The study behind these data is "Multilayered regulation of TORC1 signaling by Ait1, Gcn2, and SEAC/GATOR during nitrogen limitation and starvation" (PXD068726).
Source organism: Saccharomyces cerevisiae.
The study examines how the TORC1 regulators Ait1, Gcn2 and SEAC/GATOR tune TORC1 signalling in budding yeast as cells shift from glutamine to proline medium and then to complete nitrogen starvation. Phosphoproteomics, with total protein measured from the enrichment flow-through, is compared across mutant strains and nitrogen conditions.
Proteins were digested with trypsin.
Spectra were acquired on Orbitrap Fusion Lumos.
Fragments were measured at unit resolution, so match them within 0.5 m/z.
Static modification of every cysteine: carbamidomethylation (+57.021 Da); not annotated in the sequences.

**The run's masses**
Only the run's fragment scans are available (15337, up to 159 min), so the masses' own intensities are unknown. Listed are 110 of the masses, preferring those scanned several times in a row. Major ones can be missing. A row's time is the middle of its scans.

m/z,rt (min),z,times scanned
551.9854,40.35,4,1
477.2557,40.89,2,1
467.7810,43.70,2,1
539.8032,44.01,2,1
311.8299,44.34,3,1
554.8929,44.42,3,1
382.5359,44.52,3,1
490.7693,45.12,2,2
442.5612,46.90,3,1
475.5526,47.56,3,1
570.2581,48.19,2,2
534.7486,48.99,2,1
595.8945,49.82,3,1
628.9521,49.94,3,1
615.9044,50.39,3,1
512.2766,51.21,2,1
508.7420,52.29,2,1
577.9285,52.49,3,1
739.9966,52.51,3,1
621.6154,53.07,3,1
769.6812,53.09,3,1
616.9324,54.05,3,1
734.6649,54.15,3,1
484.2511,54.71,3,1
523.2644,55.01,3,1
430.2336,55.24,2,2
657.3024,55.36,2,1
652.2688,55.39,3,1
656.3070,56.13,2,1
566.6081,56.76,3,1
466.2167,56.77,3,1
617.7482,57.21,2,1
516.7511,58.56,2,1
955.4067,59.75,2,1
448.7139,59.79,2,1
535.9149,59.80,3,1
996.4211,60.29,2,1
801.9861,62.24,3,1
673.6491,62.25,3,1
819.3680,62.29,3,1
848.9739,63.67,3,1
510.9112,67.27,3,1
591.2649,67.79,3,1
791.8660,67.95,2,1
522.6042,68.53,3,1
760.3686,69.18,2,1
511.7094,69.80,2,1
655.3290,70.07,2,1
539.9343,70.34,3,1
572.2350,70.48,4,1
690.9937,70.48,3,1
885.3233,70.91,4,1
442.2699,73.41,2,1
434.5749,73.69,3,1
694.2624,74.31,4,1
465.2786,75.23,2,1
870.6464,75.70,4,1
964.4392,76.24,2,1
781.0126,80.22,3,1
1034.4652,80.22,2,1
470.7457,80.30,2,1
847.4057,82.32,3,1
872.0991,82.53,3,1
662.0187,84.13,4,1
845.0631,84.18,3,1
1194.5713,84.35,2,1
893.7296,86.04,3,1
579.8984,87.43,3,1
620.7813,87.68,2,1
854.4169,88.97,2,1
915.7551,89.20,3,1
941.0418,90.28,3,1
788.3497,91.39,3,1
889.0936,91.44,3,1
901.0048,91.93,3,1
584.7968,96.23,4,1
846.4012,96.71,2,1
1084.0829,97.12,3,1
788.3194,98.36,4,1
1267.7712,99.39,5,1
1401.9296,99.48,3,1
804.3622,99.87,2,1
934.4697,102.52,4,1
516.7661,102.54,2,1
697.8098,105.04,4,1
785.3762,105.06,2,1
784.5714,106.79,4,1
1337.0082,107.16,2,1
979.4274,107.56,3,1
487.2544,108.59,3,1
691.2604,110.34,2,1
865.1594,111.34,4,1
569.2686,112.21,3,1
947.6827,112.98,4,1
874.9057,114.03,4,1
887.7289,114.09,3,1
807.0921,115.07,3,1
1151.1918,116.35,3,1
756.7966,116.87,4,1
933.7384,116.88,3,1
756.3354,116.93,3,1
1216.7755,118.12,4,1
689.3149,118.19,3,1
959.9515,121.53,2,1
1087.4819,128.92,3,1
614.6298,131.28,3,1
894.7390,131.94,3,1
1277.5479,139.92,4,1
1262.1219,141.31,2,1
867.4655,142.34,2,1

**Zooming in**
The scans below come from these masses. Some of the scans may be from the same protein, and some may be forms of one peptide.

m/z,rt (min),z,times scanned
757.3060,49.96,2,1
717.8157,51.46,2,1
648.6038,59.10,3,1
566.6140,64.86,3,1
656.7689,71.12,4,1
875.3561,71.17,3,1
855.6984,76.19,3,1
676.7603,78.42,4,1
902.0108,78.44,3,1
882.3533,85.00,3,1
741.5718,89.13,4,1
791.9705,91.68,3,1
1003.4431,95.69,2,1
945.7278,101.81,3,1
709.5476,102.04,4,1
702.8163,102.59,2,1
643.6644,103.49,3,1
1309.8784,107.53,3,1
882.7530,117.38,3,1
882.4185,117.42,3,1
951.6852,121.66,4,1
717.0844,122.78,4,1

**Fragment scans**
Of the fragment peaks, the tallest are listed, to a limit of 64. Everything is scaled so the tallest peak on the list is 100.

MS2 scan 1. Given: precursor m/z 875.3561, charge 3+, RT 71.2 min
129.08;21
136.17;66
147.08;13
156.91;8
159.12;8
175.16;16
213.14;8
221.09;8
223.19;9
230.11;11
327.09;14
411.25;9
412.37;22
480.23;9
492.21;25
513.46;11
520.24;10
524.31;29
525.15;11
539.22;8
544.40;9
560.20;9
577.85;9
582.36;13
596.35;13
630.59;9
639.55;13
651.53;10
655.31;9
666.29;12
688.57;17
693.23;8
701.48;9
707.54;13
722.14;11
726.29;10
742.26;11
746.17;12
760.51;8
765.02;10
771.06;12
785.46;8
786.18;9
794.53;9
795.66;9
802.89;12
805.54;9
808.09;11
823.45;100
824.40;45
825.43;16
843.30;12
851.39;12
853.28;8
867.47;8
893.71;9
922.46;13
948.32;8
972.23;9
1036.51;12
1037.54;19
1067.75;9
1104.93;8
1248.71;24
Proposed peptides:
  DADS[Phospho]HSDNDHDSPDNVPSDVHLR (toss-up, 50%)
  DADSHS[Phospho]DNDHDSPDNVPSDVHLR (toss-up, 40%)
  DADSHSDNDHDS[Phospho]PDNVPSDVHLR (long shot, 10%)
Source protein: PAB1-binding protein 2 (PBP2, P38151)
Marked peaks (best match):
y7	823.45
y7 M+1	824.40
y4	524.31
b13 3+	492.21
y11	1248.71
b13-H3PO4 2+ or b12 2+	688.57
y1	175.16
b11-H3PO4 2+	596.35
y8	922.46
b15-H3PO4 2+	802.89
y9	1036.51
y4 M+1	525.15
y6 or y13 2+	726.29
y14 2+	794.53
y7-H2O	805.54
b6	693.23
a2	159.12
y3 2+	213.14
y14-H2O 2+	785.46

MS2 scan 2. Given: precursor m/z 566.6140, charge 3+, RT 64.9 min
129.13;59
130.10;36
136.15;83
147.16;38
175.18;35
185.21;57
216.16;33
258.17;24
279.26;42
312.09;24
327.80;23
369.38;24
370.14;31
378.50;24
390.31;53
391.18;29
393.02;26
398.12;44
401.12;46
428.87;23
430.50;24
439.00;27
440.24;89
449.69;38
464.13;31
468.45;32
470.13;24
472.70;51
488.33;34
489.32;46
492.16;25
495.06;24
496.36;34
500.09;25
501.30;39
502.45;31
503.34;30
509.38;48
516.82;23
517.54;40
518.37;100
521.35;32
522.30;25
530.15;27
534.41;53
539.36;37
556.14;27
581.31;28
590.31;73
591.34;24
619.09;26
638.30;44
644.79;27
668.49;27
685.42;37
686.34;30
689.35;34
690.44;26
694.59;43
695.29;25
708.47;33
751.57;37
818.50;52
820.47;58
Proposed peptides:
  QPIT[Phospho]TASTQATQKDK (toss-up, 55%)
  QPITT[Phospho]ASTQATQKDK (long shot, 20%)
  QPITTAS[Phospho]TQATQKDK (long shot, 20%)
  QPITTAST[Phospho]QATQKDK (long shot, 5%)
Source protein: Mating hormone A-factor 2 (MFA2, P34166)
Marked peaks (best match):
y4	518.37
y1-H2O	129.13
prec-H3PO4 3+	534.41
y3	390.31
y7	818.50
y1	147.16
y10 2+	539.36

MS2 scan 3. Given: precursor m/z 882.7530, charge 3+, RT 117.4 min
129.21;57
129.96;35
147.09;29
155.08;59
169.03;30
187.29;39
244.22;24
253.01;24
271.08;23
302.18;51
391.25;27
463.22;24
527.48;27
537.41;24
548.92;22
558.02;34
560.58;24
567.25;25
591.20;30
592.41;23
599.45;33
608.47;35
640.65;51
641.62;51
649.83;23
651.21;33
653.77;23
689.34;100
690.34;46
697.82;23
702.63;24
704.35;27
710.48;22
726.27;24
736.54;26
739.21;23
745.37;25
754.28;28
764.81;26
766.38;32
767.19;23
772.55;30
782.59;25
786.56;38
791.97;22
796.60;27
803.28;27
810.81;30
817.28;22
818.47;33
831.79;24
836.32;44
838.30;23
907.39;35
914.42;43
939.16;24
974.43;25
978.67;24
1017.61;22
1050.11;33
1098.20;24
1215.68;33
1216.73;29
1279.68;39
Proposed peptides:
  NS[Phospho]SVGKIDLGDTVPGFAAM[Oxidation]PESAASK via the M+1 peak (toss-up, 40%)
  NSS[Phospho]VGKIDLGDTVPGFAAM[Oxidation]PESAASK via the M+1 peak (long shot, 30%)
  NSSVGKIDLGDT[Phospho]VPGFAAM[Oxidation]PESAASK via the M+1 peak (long shot, 20%)
Source protein: Ceramide synthase LAG1 (LAG1, P38703)
Marked peaks (best match):
y7	689.34
y13 2+	640.65
y7 M+1	690.34
y8	836.32
y13	1279.68
y9	907.39
b7	766.38
y1	147.09
b20-H3PO4 2+	978.67
y5	463.22
b3-H3PO4	271.08

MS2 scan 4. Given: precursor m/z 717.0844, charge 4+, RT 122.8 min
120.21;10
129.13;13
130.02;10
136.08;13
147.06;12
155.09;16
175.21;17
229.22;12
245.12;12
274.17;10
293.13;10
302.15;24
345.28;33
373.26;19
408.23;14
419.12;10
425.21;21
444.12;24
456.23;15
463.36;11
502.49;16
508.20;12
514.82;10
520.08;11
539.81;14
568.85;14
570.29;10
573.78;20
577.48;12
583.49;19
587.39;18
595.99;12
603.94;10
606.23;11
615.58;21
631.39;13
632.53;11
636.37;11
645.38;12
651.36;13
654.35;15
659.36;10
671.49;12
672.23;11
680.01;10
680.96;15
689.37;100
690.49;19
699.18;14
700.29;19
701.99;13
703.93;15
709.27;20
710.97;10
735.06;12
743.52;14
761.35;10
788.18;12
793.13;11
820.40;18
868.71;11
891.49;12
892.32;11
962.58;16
Proposed peptides:
  RNS[Phospho]S[Phospho]VGKIDLGDTVPGFAAMPESAASK (very likely, 85%)
  RNS[Phospho]SVGKIDLGDT[Phospho]VPGFAAMPESAASK (long shot, 5%)
Source protein: Ceramide synthase LAG1 (LAG1, P38703)
Marked peaks (best match):
y7	689.37
y7 2+	345.28
y7 M+1	690.49
y8	820.40
y10	962.58
b2 2+	136.08
b12 2+	701.99
a1 or y1-H2O	129.13
y9	891.49
y1	147.06
y5	463.36
b5-H3PO4	606.23
b6	761.35
imm. F	120.21

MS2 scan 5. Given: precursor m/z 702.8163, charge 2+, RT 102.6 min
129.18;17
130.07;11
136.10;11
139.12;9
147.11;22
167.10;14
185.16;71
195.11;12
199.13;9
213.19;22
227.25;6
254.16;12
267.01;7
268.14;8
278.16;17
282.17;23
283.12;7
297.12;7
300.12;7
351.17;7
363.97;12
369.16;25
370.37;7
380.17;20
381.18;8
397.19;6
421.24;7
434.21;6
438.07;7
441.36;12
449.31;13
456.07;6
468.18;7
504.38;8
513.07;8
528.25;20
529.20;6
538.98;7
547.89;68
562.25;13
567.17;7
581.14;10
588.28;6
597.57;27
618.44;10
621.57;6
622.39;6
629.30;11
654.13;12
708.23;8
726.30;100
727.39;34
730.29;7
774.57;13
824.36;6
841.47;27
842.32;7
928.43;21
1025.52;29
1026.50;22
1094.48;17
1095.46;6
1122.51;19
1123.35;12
Proposed peptides:
  LVS[Phospho]PSDPTSYMK (near certain, 99%)
Source protein: Protein STE12 (STE12, P13574)
Marked peaks:
y6	726.30
a2	185.16
y10-H3PO4 2+	547.89
y6 M+1	727.39
y9	1025.52
y7	841.47
b3-H3PO4	282.17
y1	147.11
y9 M+1	1026.50
b2	213.19
y8	928.43
y4	528.25
b3	380.17
y2	278.16
y1-H2O	129.18
y10-H3PO4	1094.48
a4	449.31
prec-H3PO4 2+	654.13
b2-H2O	195.11
y3	441.36
y6 2+	363.97
y5	629.30
imm. Y	136.10
y9-H2O 2+	504.38
y7 M+1	842.32
y7 2+	421.24
y7-NH3	824.36
y10-H3PO4 M+1	1095.46
y4 M+1	529.20

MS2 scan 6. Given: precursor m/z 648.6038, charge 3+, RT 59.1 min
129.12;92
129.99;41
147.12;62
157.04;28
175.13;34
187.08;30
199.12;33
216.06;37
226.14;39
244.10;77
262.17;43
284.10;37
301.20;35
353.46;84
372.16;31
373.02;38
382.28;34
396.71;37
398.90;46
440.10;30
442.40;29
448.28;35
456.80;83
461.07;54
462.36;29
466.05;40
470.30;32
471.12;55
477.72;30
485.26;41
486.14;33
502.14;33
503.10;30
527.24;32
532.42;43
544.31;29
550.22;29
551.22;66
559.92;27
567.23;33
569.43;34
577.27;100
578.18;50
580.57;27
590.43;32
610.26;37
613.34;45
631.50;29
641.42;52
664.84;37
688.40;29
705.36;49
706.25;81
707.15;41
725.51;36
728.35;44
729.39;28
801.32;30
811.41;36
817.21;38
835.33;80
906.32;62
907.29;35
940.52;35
Proposed peptides:
  KNEIGADT[Phospho]EAEEGEEDK (near certain, 99%)
Source protein: DNA polymerase alpha-binding protein (CTF4, Q01454)
Marked peaks:
y5	577.27
y1-H2O	129.12
y6	706.25
y7	835.33
y1	147.12
y8	906.32
y5 M+1	578.18
b6	613.34
b7	728.35
y2	262.17
b4	485.26
y6 M+1	707.15
y8 M+1	907.29
b3	372.16
b3 2+ or y3-H2O 2+	187.08
y10-H3PO4 2+	559.92

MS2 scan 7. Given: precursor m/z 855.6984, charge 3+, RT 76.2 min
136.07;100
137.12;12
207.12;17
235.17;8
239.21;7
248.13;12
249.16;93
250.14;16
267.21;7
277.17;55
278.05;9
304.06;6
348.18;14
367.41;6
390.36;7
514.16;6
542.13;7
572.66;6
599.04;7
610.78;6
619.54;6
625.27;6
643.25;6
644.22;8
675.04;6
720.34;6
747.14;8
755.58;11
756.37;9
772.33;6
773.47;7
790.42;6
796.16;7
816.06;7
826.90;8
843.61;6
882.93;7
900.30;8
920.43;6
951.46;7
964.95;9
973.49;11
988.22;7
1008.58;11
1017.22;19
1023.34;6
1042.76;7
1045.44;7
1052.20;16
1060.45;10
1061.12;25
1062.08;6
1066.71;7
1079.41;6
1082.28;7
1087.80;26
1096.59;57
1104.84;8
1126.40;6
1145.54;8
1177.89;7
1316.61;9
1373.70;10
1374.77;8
Proposed peptides:
  LYASSFSSNHGPSSGS[Phospho]FEEEHTK (likely, 70%)
  LYASSFSSNHGPSS[Phospho]GSFEEEHTK (long shot, 15%)
  LYASSFSSNHGPS[Phospho]SGSFEEEHTK (long shot, 10%)
Source protein: Protein SLG1 (SLG1, P54867)
Marked peaks (best match):
imm. Y	136.07
a2	249.16
b2	277.17
y19-H3PO4 2+ or b19-H2O 2+	1017.22
b3	348.18
y2	248.13
y18-H3PO4 2+	973.49
y20-H3PO4 2+	1060.45
y13-H3PO4	1373.70
y12-H3PO4	1316.61
y13-H3PO4 M+1	1374.77
y17-H3PO4 2+	900.30
y9-H3PO4	1045.44
y4	514.16
y9-NH3	1126.40
y6	772.33
y5	643.25

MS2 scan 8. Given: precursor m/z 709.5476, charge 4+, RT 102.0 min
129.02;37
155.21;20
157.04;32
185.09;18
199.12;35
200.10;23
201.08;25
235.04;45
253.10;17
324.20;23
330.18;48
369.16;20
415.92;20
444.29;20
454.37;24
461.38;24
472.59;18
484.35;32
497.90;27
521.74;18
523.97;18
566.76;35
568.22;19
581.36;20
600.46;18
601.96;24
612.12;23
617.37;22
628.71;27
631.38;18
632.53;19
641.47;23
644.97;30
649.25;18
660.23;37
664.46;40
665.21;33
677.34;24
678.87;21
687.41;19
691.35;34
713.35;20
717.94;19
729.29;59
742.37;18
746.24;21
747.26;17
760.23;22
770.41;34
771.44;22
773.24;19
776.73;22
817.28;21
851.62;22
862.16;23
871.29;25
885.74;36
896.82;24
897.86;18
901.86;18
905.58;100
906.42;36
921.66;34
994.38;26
Proposed peptides:
  FSIIAGGS[Phospho]PSS[Phospho]SQEAFDSHGNTEHGR (long shot, 30%)
  FSIIAGGS[Phospho]PSSS[Phospho]QEAFDSHGNTEHGR (long shot, 25%)
  FSIIAGGS[Phospho]PS[Phospho]SSQEAFDSHGNTEHGR (long shot, 20%)
  FSIIAGGSPS[Phospho]S[Phospho]SQEAFDSHGNTEHGR (long shot, 5%)
Source protein: Vacuolar zinc transporter ZRC1 (ZRC1, P20107)
Marked peaks (best match):
y13 2+	729.29
b3-H2O	330.18
b2	235.04
y12 2+	664.46
y7	770.41
b17 2+	921.66
y1-H2O	157.04
y9 2+ or y4	497.90
y11 2+	628.71
y9	994.38
y25 3+	896.82
b4	461.38
y8 2+	454.37
b13-H3PO4 2+	641.47
y7 M+1	771.44
y6	713.35
y3	369.16
y3 2+	185.09

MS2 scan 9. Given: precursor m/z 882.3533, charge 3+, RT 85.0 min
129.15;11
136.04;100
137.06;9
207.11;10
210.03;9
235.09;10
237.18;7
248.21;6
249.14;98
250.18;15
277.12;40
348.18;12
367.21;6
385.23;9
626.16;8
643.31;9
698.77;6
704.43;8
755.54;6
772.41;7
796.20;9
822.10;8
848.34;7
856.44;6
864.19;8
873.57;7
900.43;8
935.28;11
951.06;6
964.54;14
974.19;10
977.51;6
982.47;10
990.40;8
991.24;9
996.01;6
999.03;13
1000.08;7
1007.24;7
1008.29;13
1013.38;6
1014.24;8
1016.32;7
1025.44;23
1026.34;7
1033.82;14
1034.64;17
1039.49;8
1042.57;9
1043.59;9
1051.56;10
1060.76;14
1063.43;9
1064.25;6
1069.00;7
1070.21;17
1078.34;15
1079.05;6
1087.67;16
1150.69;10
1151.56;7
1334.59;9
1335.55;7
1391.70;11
Proposed peptides:
  LYASSFS[Phospho]S[Phospho]NHGPSSGSFEEEHTK (toss-up, 40%)
  LYASS[Phospho]FSS[Phospho]NHGPSSGSFEEEHTK (long shot, 15%)
  LYAS[Phospho]SFSS[Phospho]NHGPSSGSFEEEHTK (long shot, 15%)
  LYAS[Phospho]S[Phospho]FSSNHGPSSGSFEEEHTK (long shot, 10%)
Source protein: Protein SLG1 (SLG1, P54867), if the peptide is right
Marked peaks (best match):
imm. Y	136.04
a2	249.14
b2	277.12
b3	348.18
y1-H2O	129.15
y13	1391.70
b21-H3PO4 2+ or y10	1150.69
y3	385.23
y12	1334.59
y5	643.31
y9	1063.43
b16 2+	864.19
y15 2+	822.10
y12 M+1	1335.55
y6	772.41
y18-H3PO4 2+	1013.38
y16-H3PO4 2+	856.44
y2	248.21
y9 M+1	1064.25
y3-H2O	367.21

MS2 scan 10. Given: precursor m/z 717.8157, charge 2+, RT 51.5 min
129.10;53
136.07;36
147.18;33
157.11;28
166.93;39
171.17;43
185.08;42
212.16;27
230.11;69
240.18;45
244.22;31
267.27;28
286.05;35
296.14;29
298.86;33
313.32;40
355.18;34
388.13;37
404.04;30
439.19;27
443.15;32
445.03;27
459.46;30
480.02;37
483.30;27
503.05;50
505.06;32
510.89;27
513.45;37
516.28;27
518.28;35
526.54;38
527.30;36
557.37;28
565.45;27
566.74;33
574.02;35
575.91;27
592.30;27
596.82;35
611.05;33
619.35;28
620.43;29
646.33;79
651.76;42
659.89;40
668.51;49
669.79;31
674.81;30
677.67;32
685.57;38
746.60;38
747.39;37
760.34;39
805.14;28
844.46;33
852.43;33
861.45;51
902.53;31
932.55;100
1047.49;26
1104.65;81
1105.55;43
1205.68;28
Proposed peptides:
  N[Deamidated]NTGDANTEEAAAR (toss-up, 60%)
  NN[Deamidated]TGDANTEEAAAR (toss-up, 40%)
Source protein: Mitochondrial outer membrane protein OM45 (OM45, P16547)
Marked peaks (best match):
y9	932.55
y11	1104.65
y6	646.33
b2	230.11
y8	861.45
b5	503.05
y11 M+1	1105.55
b4	388.13
y7	747.39
y1-H2O	157.11
y12	1205.68
b2-H2O	212.16
y10	1047.49

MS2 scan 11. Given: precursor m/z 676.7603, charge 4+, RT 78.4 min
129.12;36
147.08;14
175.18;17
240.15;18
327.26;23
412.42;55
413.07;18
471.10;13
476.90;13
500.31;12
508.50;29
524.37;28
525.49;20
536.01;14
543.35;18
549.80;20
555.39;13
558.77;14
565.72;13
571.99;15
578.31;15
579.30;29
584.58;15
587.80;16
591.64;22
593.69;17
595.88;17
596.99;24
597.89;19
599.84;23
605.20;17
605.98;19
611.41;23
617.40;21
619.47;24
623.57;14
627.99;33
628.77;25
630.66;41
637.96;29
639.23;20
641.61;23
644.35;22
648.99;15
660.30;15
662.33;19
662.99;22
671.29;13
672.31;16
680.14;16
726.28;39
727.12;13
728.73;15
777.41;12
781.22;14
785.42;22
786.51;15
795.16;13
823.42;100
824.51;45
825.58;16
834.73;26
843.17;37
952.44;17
Proposed peptides:
  DADS[Phospho]HSDNDHDS[Phospho]PDNVPSDVHLR (toss-up, 50%)
  DADSHS[Phospho]DNDHDS[Phospho]PDNVPSDVHLR (toss-up, 40%)
  DADS[Phospho]HS[Phospho]DNDHDSPDNVPSDVHLR (long shot, 5%)
Source protein: PAB1-binding protein 2 (PBP2, P38151)
Marked peaks (best match):
y7	823.42
y7 2+ or b8-H3PO4 2+	412.42
y7 M+1	824.51
y6	726.28
y15-H3PO4 2+ or b15-H3PO4 2+	843.17
b16 3+ or b17-H3PO4 3+	627.99
y4	524.37
b14 2+ or y14 2+	834.73
y5	639.23
y1	175.18
b10 2+	587.80
y6 M+1	727.12
b13 2+	777.41

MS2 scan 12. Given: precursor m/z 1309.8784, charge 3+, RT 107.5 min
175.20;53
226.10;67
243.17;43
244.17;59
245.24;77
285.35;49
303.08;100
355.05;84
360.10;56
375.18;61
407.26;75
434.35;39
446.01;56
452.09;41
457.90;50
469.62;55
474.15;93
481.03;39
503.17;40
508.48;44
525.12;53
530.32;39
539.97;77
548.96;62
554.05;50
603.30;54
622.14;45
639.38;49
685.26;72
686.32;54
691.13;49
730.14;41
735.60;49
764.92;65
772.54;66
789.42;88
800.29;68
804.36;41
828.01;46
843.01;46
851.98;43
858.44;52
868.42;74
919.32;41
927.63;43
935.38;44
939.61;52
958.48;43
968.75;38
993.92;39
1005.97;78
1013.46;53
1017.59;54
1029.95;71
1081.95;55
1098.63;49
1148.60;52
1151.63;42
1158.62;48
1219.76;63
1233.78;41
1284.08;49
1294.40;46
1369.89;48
Proposed peptides:
  ENEDDNTGDADDEVEDDTNQVESANTSIDGEEVIDK via the M+1 peak (toss-up, 60%)
Source protein: SIT4-associating protein SAP185 (SAP185, P40856), if the peptide is right
Marked peaks:
y4	474.15
y7	789.42
y3	375.18
b2	244.17
y9	1017.59
y5 or b5	603.30

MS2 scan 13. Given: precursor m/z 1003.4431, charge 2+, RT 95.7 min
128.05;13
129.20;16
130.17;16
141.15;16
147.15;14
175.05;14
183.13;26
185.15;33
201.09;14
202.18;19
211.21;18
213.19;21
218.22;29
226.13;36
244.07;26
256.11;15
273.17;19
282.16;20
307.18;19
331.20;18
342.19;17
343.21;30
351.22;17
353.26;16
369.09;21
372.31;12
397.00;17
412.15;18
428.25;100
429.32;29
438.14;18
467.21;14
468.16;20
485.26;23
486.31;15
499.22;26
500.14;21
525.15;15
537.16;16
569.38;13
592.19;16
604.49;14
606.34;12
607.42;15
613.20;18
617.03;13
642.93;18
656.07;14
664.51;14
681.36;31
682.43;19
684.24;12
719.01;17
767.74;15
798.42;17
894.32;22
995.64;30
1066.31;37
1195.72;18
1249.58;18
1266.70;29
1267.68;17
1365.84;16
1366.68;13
Proposed peptides:
  SSS[Phospho]VSLVAEATSNTNSEDK (likely, 65%)
  S[Phospho]SSVSLVAEATSNTNSEDK (long shot, 15%)
  SSSVS[Phospho]LVAEATSNTNSEDK (long shot, 10%)
  SS[Phospho]SVSLVAEATSNTNSEDK (long shot, 5%)
Source protein: Mediator of RNA polymerase II transcription subunit 4 (MED4, Q12343)
Marked peaks (best match):
y10	1066.31
y9	995.64
b4-H3PO4	343.21
y12	1266.70
b3-H3PO4 or y2-H2O	244.07
y8	894.32
y11	1195.72
y12-NH3	1249.58
b3	342.19
y12 M+1	1267.68
y13	1365.84
y5	592.19
y1-NH3	130.17
y1-H2O	129.20
y1 or a2	147.15
b2	175.05
y13 M+1	1366.68

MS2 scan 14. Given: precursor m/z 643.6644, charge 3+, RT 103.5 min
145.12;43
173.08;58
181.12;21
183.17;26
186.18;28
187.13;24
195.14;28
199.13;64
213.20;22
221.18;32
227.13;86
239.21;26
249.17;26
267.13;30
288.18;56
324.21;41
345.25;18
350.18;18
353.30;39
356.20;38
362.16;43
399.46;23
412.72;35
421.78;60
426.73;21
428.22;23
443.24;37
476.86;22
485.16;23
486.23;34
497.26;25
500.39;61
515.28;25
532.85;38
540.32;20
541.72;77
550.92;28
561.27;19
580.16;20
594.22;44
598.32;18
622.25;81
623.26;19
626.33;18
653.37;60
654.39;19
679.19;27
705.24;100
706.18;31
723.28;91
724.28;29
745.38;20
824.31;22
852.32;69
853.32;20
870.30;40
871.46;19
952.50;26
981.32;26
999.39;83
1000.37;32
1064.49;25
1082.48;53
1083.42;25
Proposed peptides: unknown

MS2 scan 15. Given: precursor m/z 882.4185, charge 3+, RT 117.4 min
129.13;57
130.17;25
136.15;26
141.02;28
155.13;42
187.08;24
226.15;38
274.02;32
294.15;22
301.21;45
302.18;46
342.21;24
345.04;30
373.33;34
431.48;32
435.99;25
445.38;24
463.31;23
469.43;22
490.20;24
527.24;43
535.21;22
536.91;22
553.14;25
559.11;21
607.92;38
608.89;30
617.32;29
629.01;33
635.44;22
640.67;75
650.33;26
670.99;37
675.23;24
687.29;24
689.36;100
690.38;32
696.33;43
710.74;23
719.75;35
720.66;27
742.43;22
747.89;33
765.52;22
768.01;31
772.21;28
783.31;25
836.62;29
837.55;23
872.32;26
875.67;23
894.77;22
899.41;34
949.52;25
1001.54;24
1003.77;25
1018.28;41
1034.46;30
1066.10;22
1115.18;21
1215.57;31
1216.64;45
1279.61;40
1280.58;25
Proposed peptides:
  NS[Phospho]SVGKIDLGDTVPGFAAM[Oxidation]PESAASK (toss-up, 50%)
  NSS[Phospho]VGKIDLGDTVPGFAAM[Oxidation]PESAASK (long shot, 35%)
Source protein: Ceramide synthase LAG1 (LAG1, P38703)
Marked peaks (best match):
y7	689.36
y13 2+	640.67
y1-H2O	129.13
y13	1279.61
y7 M+1	690.38
b10-NH3	1034.46
y8	836.62
y13 M+1	1280.58
b8-H3PO4	783.31
y5	463.31

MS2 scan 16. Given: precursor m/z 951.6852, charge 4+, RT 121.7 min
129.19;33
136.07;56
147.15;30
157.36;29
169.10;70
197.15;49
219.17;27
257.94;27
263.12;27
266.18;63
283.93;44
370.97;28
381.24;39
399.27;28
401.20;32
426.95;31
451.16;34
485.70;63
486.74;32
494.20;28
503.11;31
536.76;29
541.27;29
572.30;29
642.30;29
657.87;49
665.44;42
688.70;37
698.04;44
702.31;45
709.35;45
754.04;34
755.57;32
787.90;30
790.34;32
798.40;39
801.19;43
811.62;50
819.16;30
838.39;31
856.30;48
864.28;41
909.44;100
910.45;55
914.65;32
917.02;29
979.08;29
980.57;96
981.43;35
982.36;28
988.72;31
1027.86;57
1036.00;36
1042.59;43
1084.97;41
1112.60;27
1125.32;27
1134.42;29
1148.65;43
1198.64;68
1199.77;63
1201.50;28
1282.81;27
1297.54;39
Proposed peptides:
  KNEIGADT[Phospho]EAEEGEEDKEIQIPVSMAAEEEYLR via the M+1 peak (likely, 75%)
  KN[Deamidated]EIGADT[Phospho]EAEEGEEDKEIQIPVSMAAEEEYLR (long shot, 10%)
Source protein: DNA polymerase alpha-binding protein (CTF4, Q01454)
Marked peaks (best match):
y7 or b8	909.44
y8	980.57
y10	1198.64
y10 M+1	1199.77
b18 2+	1027.86
imm. Y	136.07
y5	709.35
y12 2+	698.04
b20 2+	1148.65
y11	1297.54
y8 M+1	981.43
y3	451.16
b17-H3PO4 2+	914.65
y6	838.39
y20-H2O 3+	787.90
b18-H3PO4 2+	979.08

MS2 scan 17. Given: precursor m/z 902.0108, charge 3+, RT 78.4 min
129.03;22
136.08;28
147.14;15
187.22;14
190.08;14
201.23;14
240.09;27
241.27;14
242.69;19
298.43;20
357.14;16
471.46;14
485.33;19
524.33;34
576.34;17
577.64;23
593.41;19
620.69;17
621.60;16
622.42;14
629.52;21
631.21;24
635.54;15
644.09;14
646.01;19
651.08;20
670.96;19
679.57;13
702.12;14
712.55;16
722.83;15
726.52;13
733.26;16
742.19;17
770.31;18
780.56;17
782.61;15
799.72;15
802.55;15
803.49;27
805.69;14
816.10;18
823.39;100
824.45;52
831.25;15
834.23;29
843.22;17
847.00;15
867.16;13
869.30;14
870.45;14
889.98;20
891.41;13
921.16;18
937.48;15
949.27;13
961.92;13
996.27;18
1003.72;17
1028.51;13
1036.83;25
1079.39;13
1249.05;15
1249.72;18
Proposed peptides:
  DADSHS[Phospho]DNDHDS[Phospho]PDNVPSDVHLR (toss-up, 50%)
  DADS[Phospho]HSDNDHDS[Phospho]PDNVPSDVHLR (toss-up, 45%)
Source protein: PAB1-binding protein 2 (PBP2, P38151)
Marked peaks (best match):
y7	823.39
y7 M+1	824.45
y4	524.33
b6-H3PO4 2+	298.43
y10 2+	576.34
b2	187.22
y16 2+	949.27
y6	726.52

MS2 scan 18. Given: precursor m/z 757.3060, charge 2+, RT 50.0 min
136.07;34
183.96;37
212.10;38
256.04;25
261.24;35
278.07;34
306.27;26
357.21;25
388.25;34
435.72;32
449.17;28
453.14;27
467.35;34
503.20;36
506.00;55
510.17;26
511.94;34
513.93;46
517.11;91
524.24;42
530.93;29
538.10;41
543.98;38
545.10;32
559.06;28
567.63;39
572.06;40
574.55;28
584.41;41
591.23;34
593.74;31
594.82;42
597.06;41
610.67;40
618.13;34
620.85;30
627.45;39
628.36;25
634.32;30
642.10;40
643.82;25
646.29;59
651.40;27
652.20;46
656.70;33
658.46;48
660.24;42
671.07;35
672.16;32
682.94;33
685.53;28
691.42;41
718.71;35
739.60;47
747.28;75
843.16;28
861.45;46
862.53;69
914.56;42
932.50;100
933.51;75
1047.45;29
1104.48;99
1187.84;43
Proposed peptides:
  NNT[Phospho]GDANTEEAAAR (near certain, 99%)
Source protein: Mitochondrial outer membrane protein OM45 (OM45, P16547)
Marked peaks:
y9	932.50
y11	1104.48
y5	517.11
y9 M+1	933.51
y7	747.28
y6	646.29
y8	861.45
y10 2+	524.24
b2-NH3	212.10
y4	388.25
y10	1047.45
b4-H2O	449.17
y13-H3PO4 2+	651.40

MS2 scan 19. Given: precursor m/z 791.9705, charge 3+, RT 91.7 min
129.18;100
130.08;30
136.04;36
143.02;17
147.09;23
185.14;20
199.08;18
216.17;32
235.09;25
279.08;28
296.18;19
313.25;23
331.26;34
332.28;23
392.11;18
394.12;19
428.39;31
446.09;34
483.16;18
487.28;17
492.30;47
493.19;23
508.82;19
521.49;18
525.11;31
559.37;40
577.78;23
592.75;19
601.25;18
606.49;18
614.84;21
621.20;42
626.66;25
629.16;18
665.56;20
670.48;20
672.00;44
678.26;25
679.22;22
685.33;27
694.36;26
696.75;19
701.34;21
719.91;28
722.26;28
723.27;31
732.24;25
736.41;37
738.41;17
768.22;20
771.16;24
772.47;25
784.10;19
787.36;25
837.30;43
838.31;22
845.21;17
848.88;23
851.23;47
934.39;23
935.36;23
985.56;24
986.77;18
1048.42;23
Proposed peptides:
  SKDDIYDFEDNT[Phospho]DDECNAK (near certain, 99%)
Source protein: Guanine nucleotide-binding protein subunit beta 1 (GPB1, Q08886)
Marked peaks:
y1-H2O	129.18
y7	851.23
y4	492.30
b11 2+	672.00
b7	837.30
y5	621.20
b5	559.37
y6	736.41
imm. Y	136.04
b3	331.26
b4	446.09
b2	216.17
b6	722.26
a6	694.36
y1	147.09
y9-H3PO4	1048.42
y8-H3PO4	934.39
b7 M+1	838.31
b10 2+	614.84
b2-NH3	199.08

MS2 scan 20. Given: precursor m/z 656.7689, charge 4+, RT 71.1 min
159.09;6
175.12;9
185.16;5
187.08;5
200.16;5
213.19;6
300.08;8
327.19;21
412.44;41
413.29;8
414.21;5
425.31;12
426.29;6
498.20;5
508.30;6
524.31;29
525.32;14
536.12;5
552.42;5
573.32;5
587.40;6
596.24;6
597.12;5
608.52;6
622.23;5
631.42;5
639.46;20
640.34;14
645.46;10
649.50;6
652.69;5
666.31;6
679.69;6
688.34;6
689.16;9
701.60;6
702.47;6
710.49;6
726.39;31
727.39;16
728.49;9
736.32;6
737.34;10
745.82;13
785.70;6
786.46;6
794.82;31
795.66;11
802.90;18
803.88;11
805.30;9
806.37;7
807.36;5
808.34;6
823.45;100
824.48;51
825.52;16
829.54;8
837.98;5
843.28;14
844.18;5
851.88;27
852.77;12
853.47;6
Proposed peptides:
  DADSHSDNDHDS[Phospho]PDNVPSDVHLR (toss-up, 40%)
  DADS[Phospho]HSDNDHDSPDNVPSDVHLR (long shot, 30%)
  DADSHS[Phospho]DNDHDSPDNVPSDVHLR (long shot, 25%)
Source protein: PAB1-binding protein 2 (PBP2, P38151)
Marked peaks (best match):
y7	823.45
y7 M+1	824.48
y7 2+	412.44
b14 2+	794.82
y6	726.39
y4	524.31
b15 2+	851.88
y5	639.46
b15-H3PO4 2+	802.90
y6 M+1	727.39
b14-H3PO4 2+	745.82
y3	425.31
b13 2+	737.34
b12 2+	689.16
y1	175.12
b13-H3PO4 2+	688.34
a2	159.09
y3 2+	213.19
b2	187.08

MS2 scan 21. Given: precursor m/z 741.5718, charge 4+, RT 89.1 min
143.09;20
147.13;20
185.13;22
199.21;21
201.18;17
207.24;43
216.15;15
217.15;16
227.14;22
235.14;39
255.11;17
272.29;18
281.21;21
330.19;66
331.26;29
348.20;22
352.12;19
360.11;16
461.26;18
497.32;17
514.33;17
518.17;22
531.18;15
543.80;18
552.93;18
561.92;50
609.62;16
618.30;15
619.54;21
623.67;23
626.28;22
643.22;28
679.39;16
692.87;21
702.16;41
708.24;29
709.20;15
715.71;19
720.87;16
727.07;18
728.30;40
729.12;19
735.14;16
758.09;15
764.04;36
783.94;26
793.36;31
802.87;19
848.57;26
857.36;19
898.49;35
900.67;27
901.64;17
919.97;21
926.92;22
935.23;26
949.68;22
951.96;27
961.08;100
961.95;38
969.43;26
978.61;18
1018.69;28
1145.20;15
Proposed peptides:
  FSIIAGGS[Phospho]PSS[Phospho]SQEAFDSHGNTEHGRK (toss-up, 40%)
  FSIIAGGS[Phospho]PS[Phospho]SSQEAFDSHGNTEHGRK (long shot, 25%)
  FSIIAGGS[Phospho]PSSS[Phospho]QEAFDSHGNTEHGRK (long shot, 20%)
Source protein: Vacuolar zinc transporter ZRC1 (ZRC1, P20107)
Marked peaks (best match):
b3-H2O	330.19
y10 2+	561.92
a2	207.24
y13 2+	728.30
b2	235.14
y8	898.49
y14 2+	793.36
y16 2+	900.67
y17-H3PO4 2+	935.23
b3	348.20
y5	626.28
y12 2+	692.87
y11 2+	619.54
y1	147.13
y15 2+	857.36
y18-H3PO4 2+	978.61
b4	461.26
b5-H2O	514.33
y4	497.32
b2-H2O	217.15
y3	360.11

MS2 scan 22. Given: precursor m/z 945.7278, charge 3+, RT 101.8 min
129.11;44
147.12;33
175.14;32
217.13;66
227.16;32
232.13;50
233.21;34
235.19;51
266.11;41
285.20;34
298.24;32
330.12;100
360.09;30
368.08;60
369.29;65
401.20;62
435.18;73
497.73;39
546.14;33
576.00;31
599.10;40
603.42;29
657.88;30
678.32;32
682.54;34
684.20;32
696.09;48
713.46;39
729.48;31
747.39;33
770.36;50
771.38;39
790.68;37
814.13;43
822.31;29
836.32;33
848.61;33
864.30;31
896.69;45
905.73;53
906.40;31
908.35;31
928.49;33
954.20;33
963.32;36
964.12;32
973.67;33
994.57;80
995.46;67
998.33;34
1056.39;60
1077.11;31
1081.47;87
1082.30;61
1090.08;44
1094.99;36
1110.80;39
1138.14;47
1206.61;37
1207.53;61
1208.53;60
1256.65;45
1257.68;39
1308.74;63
Proposed peptides:
  FSIIAGGS[Phospho]PS[Phospho]SSQEAFDSHGNTEHGR (long shot, 25%)
  FSIIAGGS[Phospho]PSS[Phospho]SQEAFDSHGNTEHGR (long shot, 25%)
  FSIIAGGSPS[Phospho]S[Phospho]SQEAFDSHGNTEHGR (long shot, 10%)
  FS[Phospho]IIAGGS[Phospho]PSSSQEAFDSHGNTEHGR (long shot, 10%)
Source protein: Vacuolar zinc transporter ZRC1 (ZRC1, P20107), if the peptide is right
Marked peaks (best match):
y9	994.57
b2-H2O	217.13
y3	369.29
b2	235.19
y2	232.13
y7	770.36
y11	1256.65
y11 M+1	1257.68
y6	713.46
b15 2+	790.68
y15 2+ or b24-H3PO4 3+	836.32
y1	175.14

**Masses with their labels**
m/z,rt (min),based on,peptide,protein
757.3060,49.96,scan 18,NNT[Phospho]GDANTEEAAAR,OM45
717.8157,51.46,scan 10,N[Deamidated]NTGDANTEEAAAR (site uncertain),OM45
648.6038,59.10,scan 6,KNEIGADT[Phospho]EAEEGEEDK,CTF4
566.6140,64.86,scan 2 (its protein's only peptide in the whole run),QPIT[Phospho]TASTQATQKDK (site uncertain),MFA2 (rests on one peptide)
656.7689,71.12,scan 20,DADSHSDNDHDS[Phospho]PDNVPSDVHLR (site uncertain),PBP2
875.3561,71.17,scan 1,DADS[Phospho]HSDNDHDSPDNVPSDVHLR (site uncertain),PBP2
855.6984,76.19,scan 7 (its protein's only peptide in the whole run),LYASSFSSNHGPSSGS[Phospho]FEEEHTK (site uncertain),SLG1 (rests on one peptide)
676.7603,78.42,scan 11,DADS[Phospho]HSDNDHDS[Phospho]PDNVPSDVHLR (site uncertain),PBP2
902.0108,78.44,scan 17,DADSHS[Phospho]DNDHDS[Phospho]PDNVPSDVHLR (site uncertain),PBP2
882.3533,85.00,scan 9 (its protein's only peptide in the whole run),LYASSFS[Phospho]S[Phospho]NHGPSSGSFEEEHTK (only a guess),"SLG1, if the peptide is right (rests on one peptide)"
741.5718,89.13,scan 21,FSIIAGGS[Phospho]PSS[Phospho]SQEAFDSHGNTEHGRK (site uncertain),ZRC1
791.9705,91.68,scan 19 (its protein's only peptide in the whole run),SKDDIYDFEDNT[Phospho]DDECNAK,GPB1 (rests on one peptide)
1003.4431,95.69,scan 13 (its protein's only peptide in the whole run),SSS[Phospho]VSLVAEATSNTNSEDK (site uncertain),MED4 (rests on one peptide)
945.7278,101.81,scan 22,FSIIAGGS[Phospho]PS[Phospho]SSQEAFDSHGNTEHGR (only a guess),"ZRC1, if the peptide is right"
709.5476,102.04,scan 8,FSIIAGGS[Phospho]PSS[Phospho]SQEAFDSHGNTEHGR (site uncertain),ZRC1
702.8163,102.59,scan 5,LVS[Phospho]PSDPTSYMK,STE12
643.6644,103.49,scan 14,unknown,-
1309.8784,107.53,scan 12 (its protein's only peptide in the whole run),ENEDDNTGDADDEVEDDTNQVESANTSIDGEEVIDK via the M+1 peak (uncertain),"SAP185, if the peptide is right (rests on one peptide)"
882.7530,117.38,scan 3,NS[Phospho]SVGKIDLGDTVPGFAAM[Oxidation]PESAASK via the M+1 peak (site uncertain),LAG1
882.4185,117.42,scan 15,NS[Phospho]SVGKIDLGDTVPGFAAM[Oxidation]PESAASK (site uncertain),LAG1
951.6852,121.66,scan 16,KNEIGADT[Phospho]EAEEGEEDKEIQIPVSMAAEEEYLR via the M+1 peak (uncertain),CTF4
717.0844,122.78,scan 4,RNS[Phospho]S[Phospho]VGKIDLGDTVPGFAAMPESAASK (site uncertain),LAG1

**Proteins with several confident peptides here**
- Scans 3, 4 and 15: 2 peptides of Ceramide synthase LAG1 (LAG1, P38703). These scans cover residues 21-47 of its 411 residues.
- Scans 6 and 16: 2 peptides of DNA polymerase alpha-binding protein (CTF4, Q01454). These scans cover residues 797-829 of its 927 residues.
- Scans 8 and 21: 2 peptides of Vacuolar zinc transporter ZRC1 (ZRC1, P20107). These scans cover residues 386-412 of its 442 residues. Scan 22 may belong here too.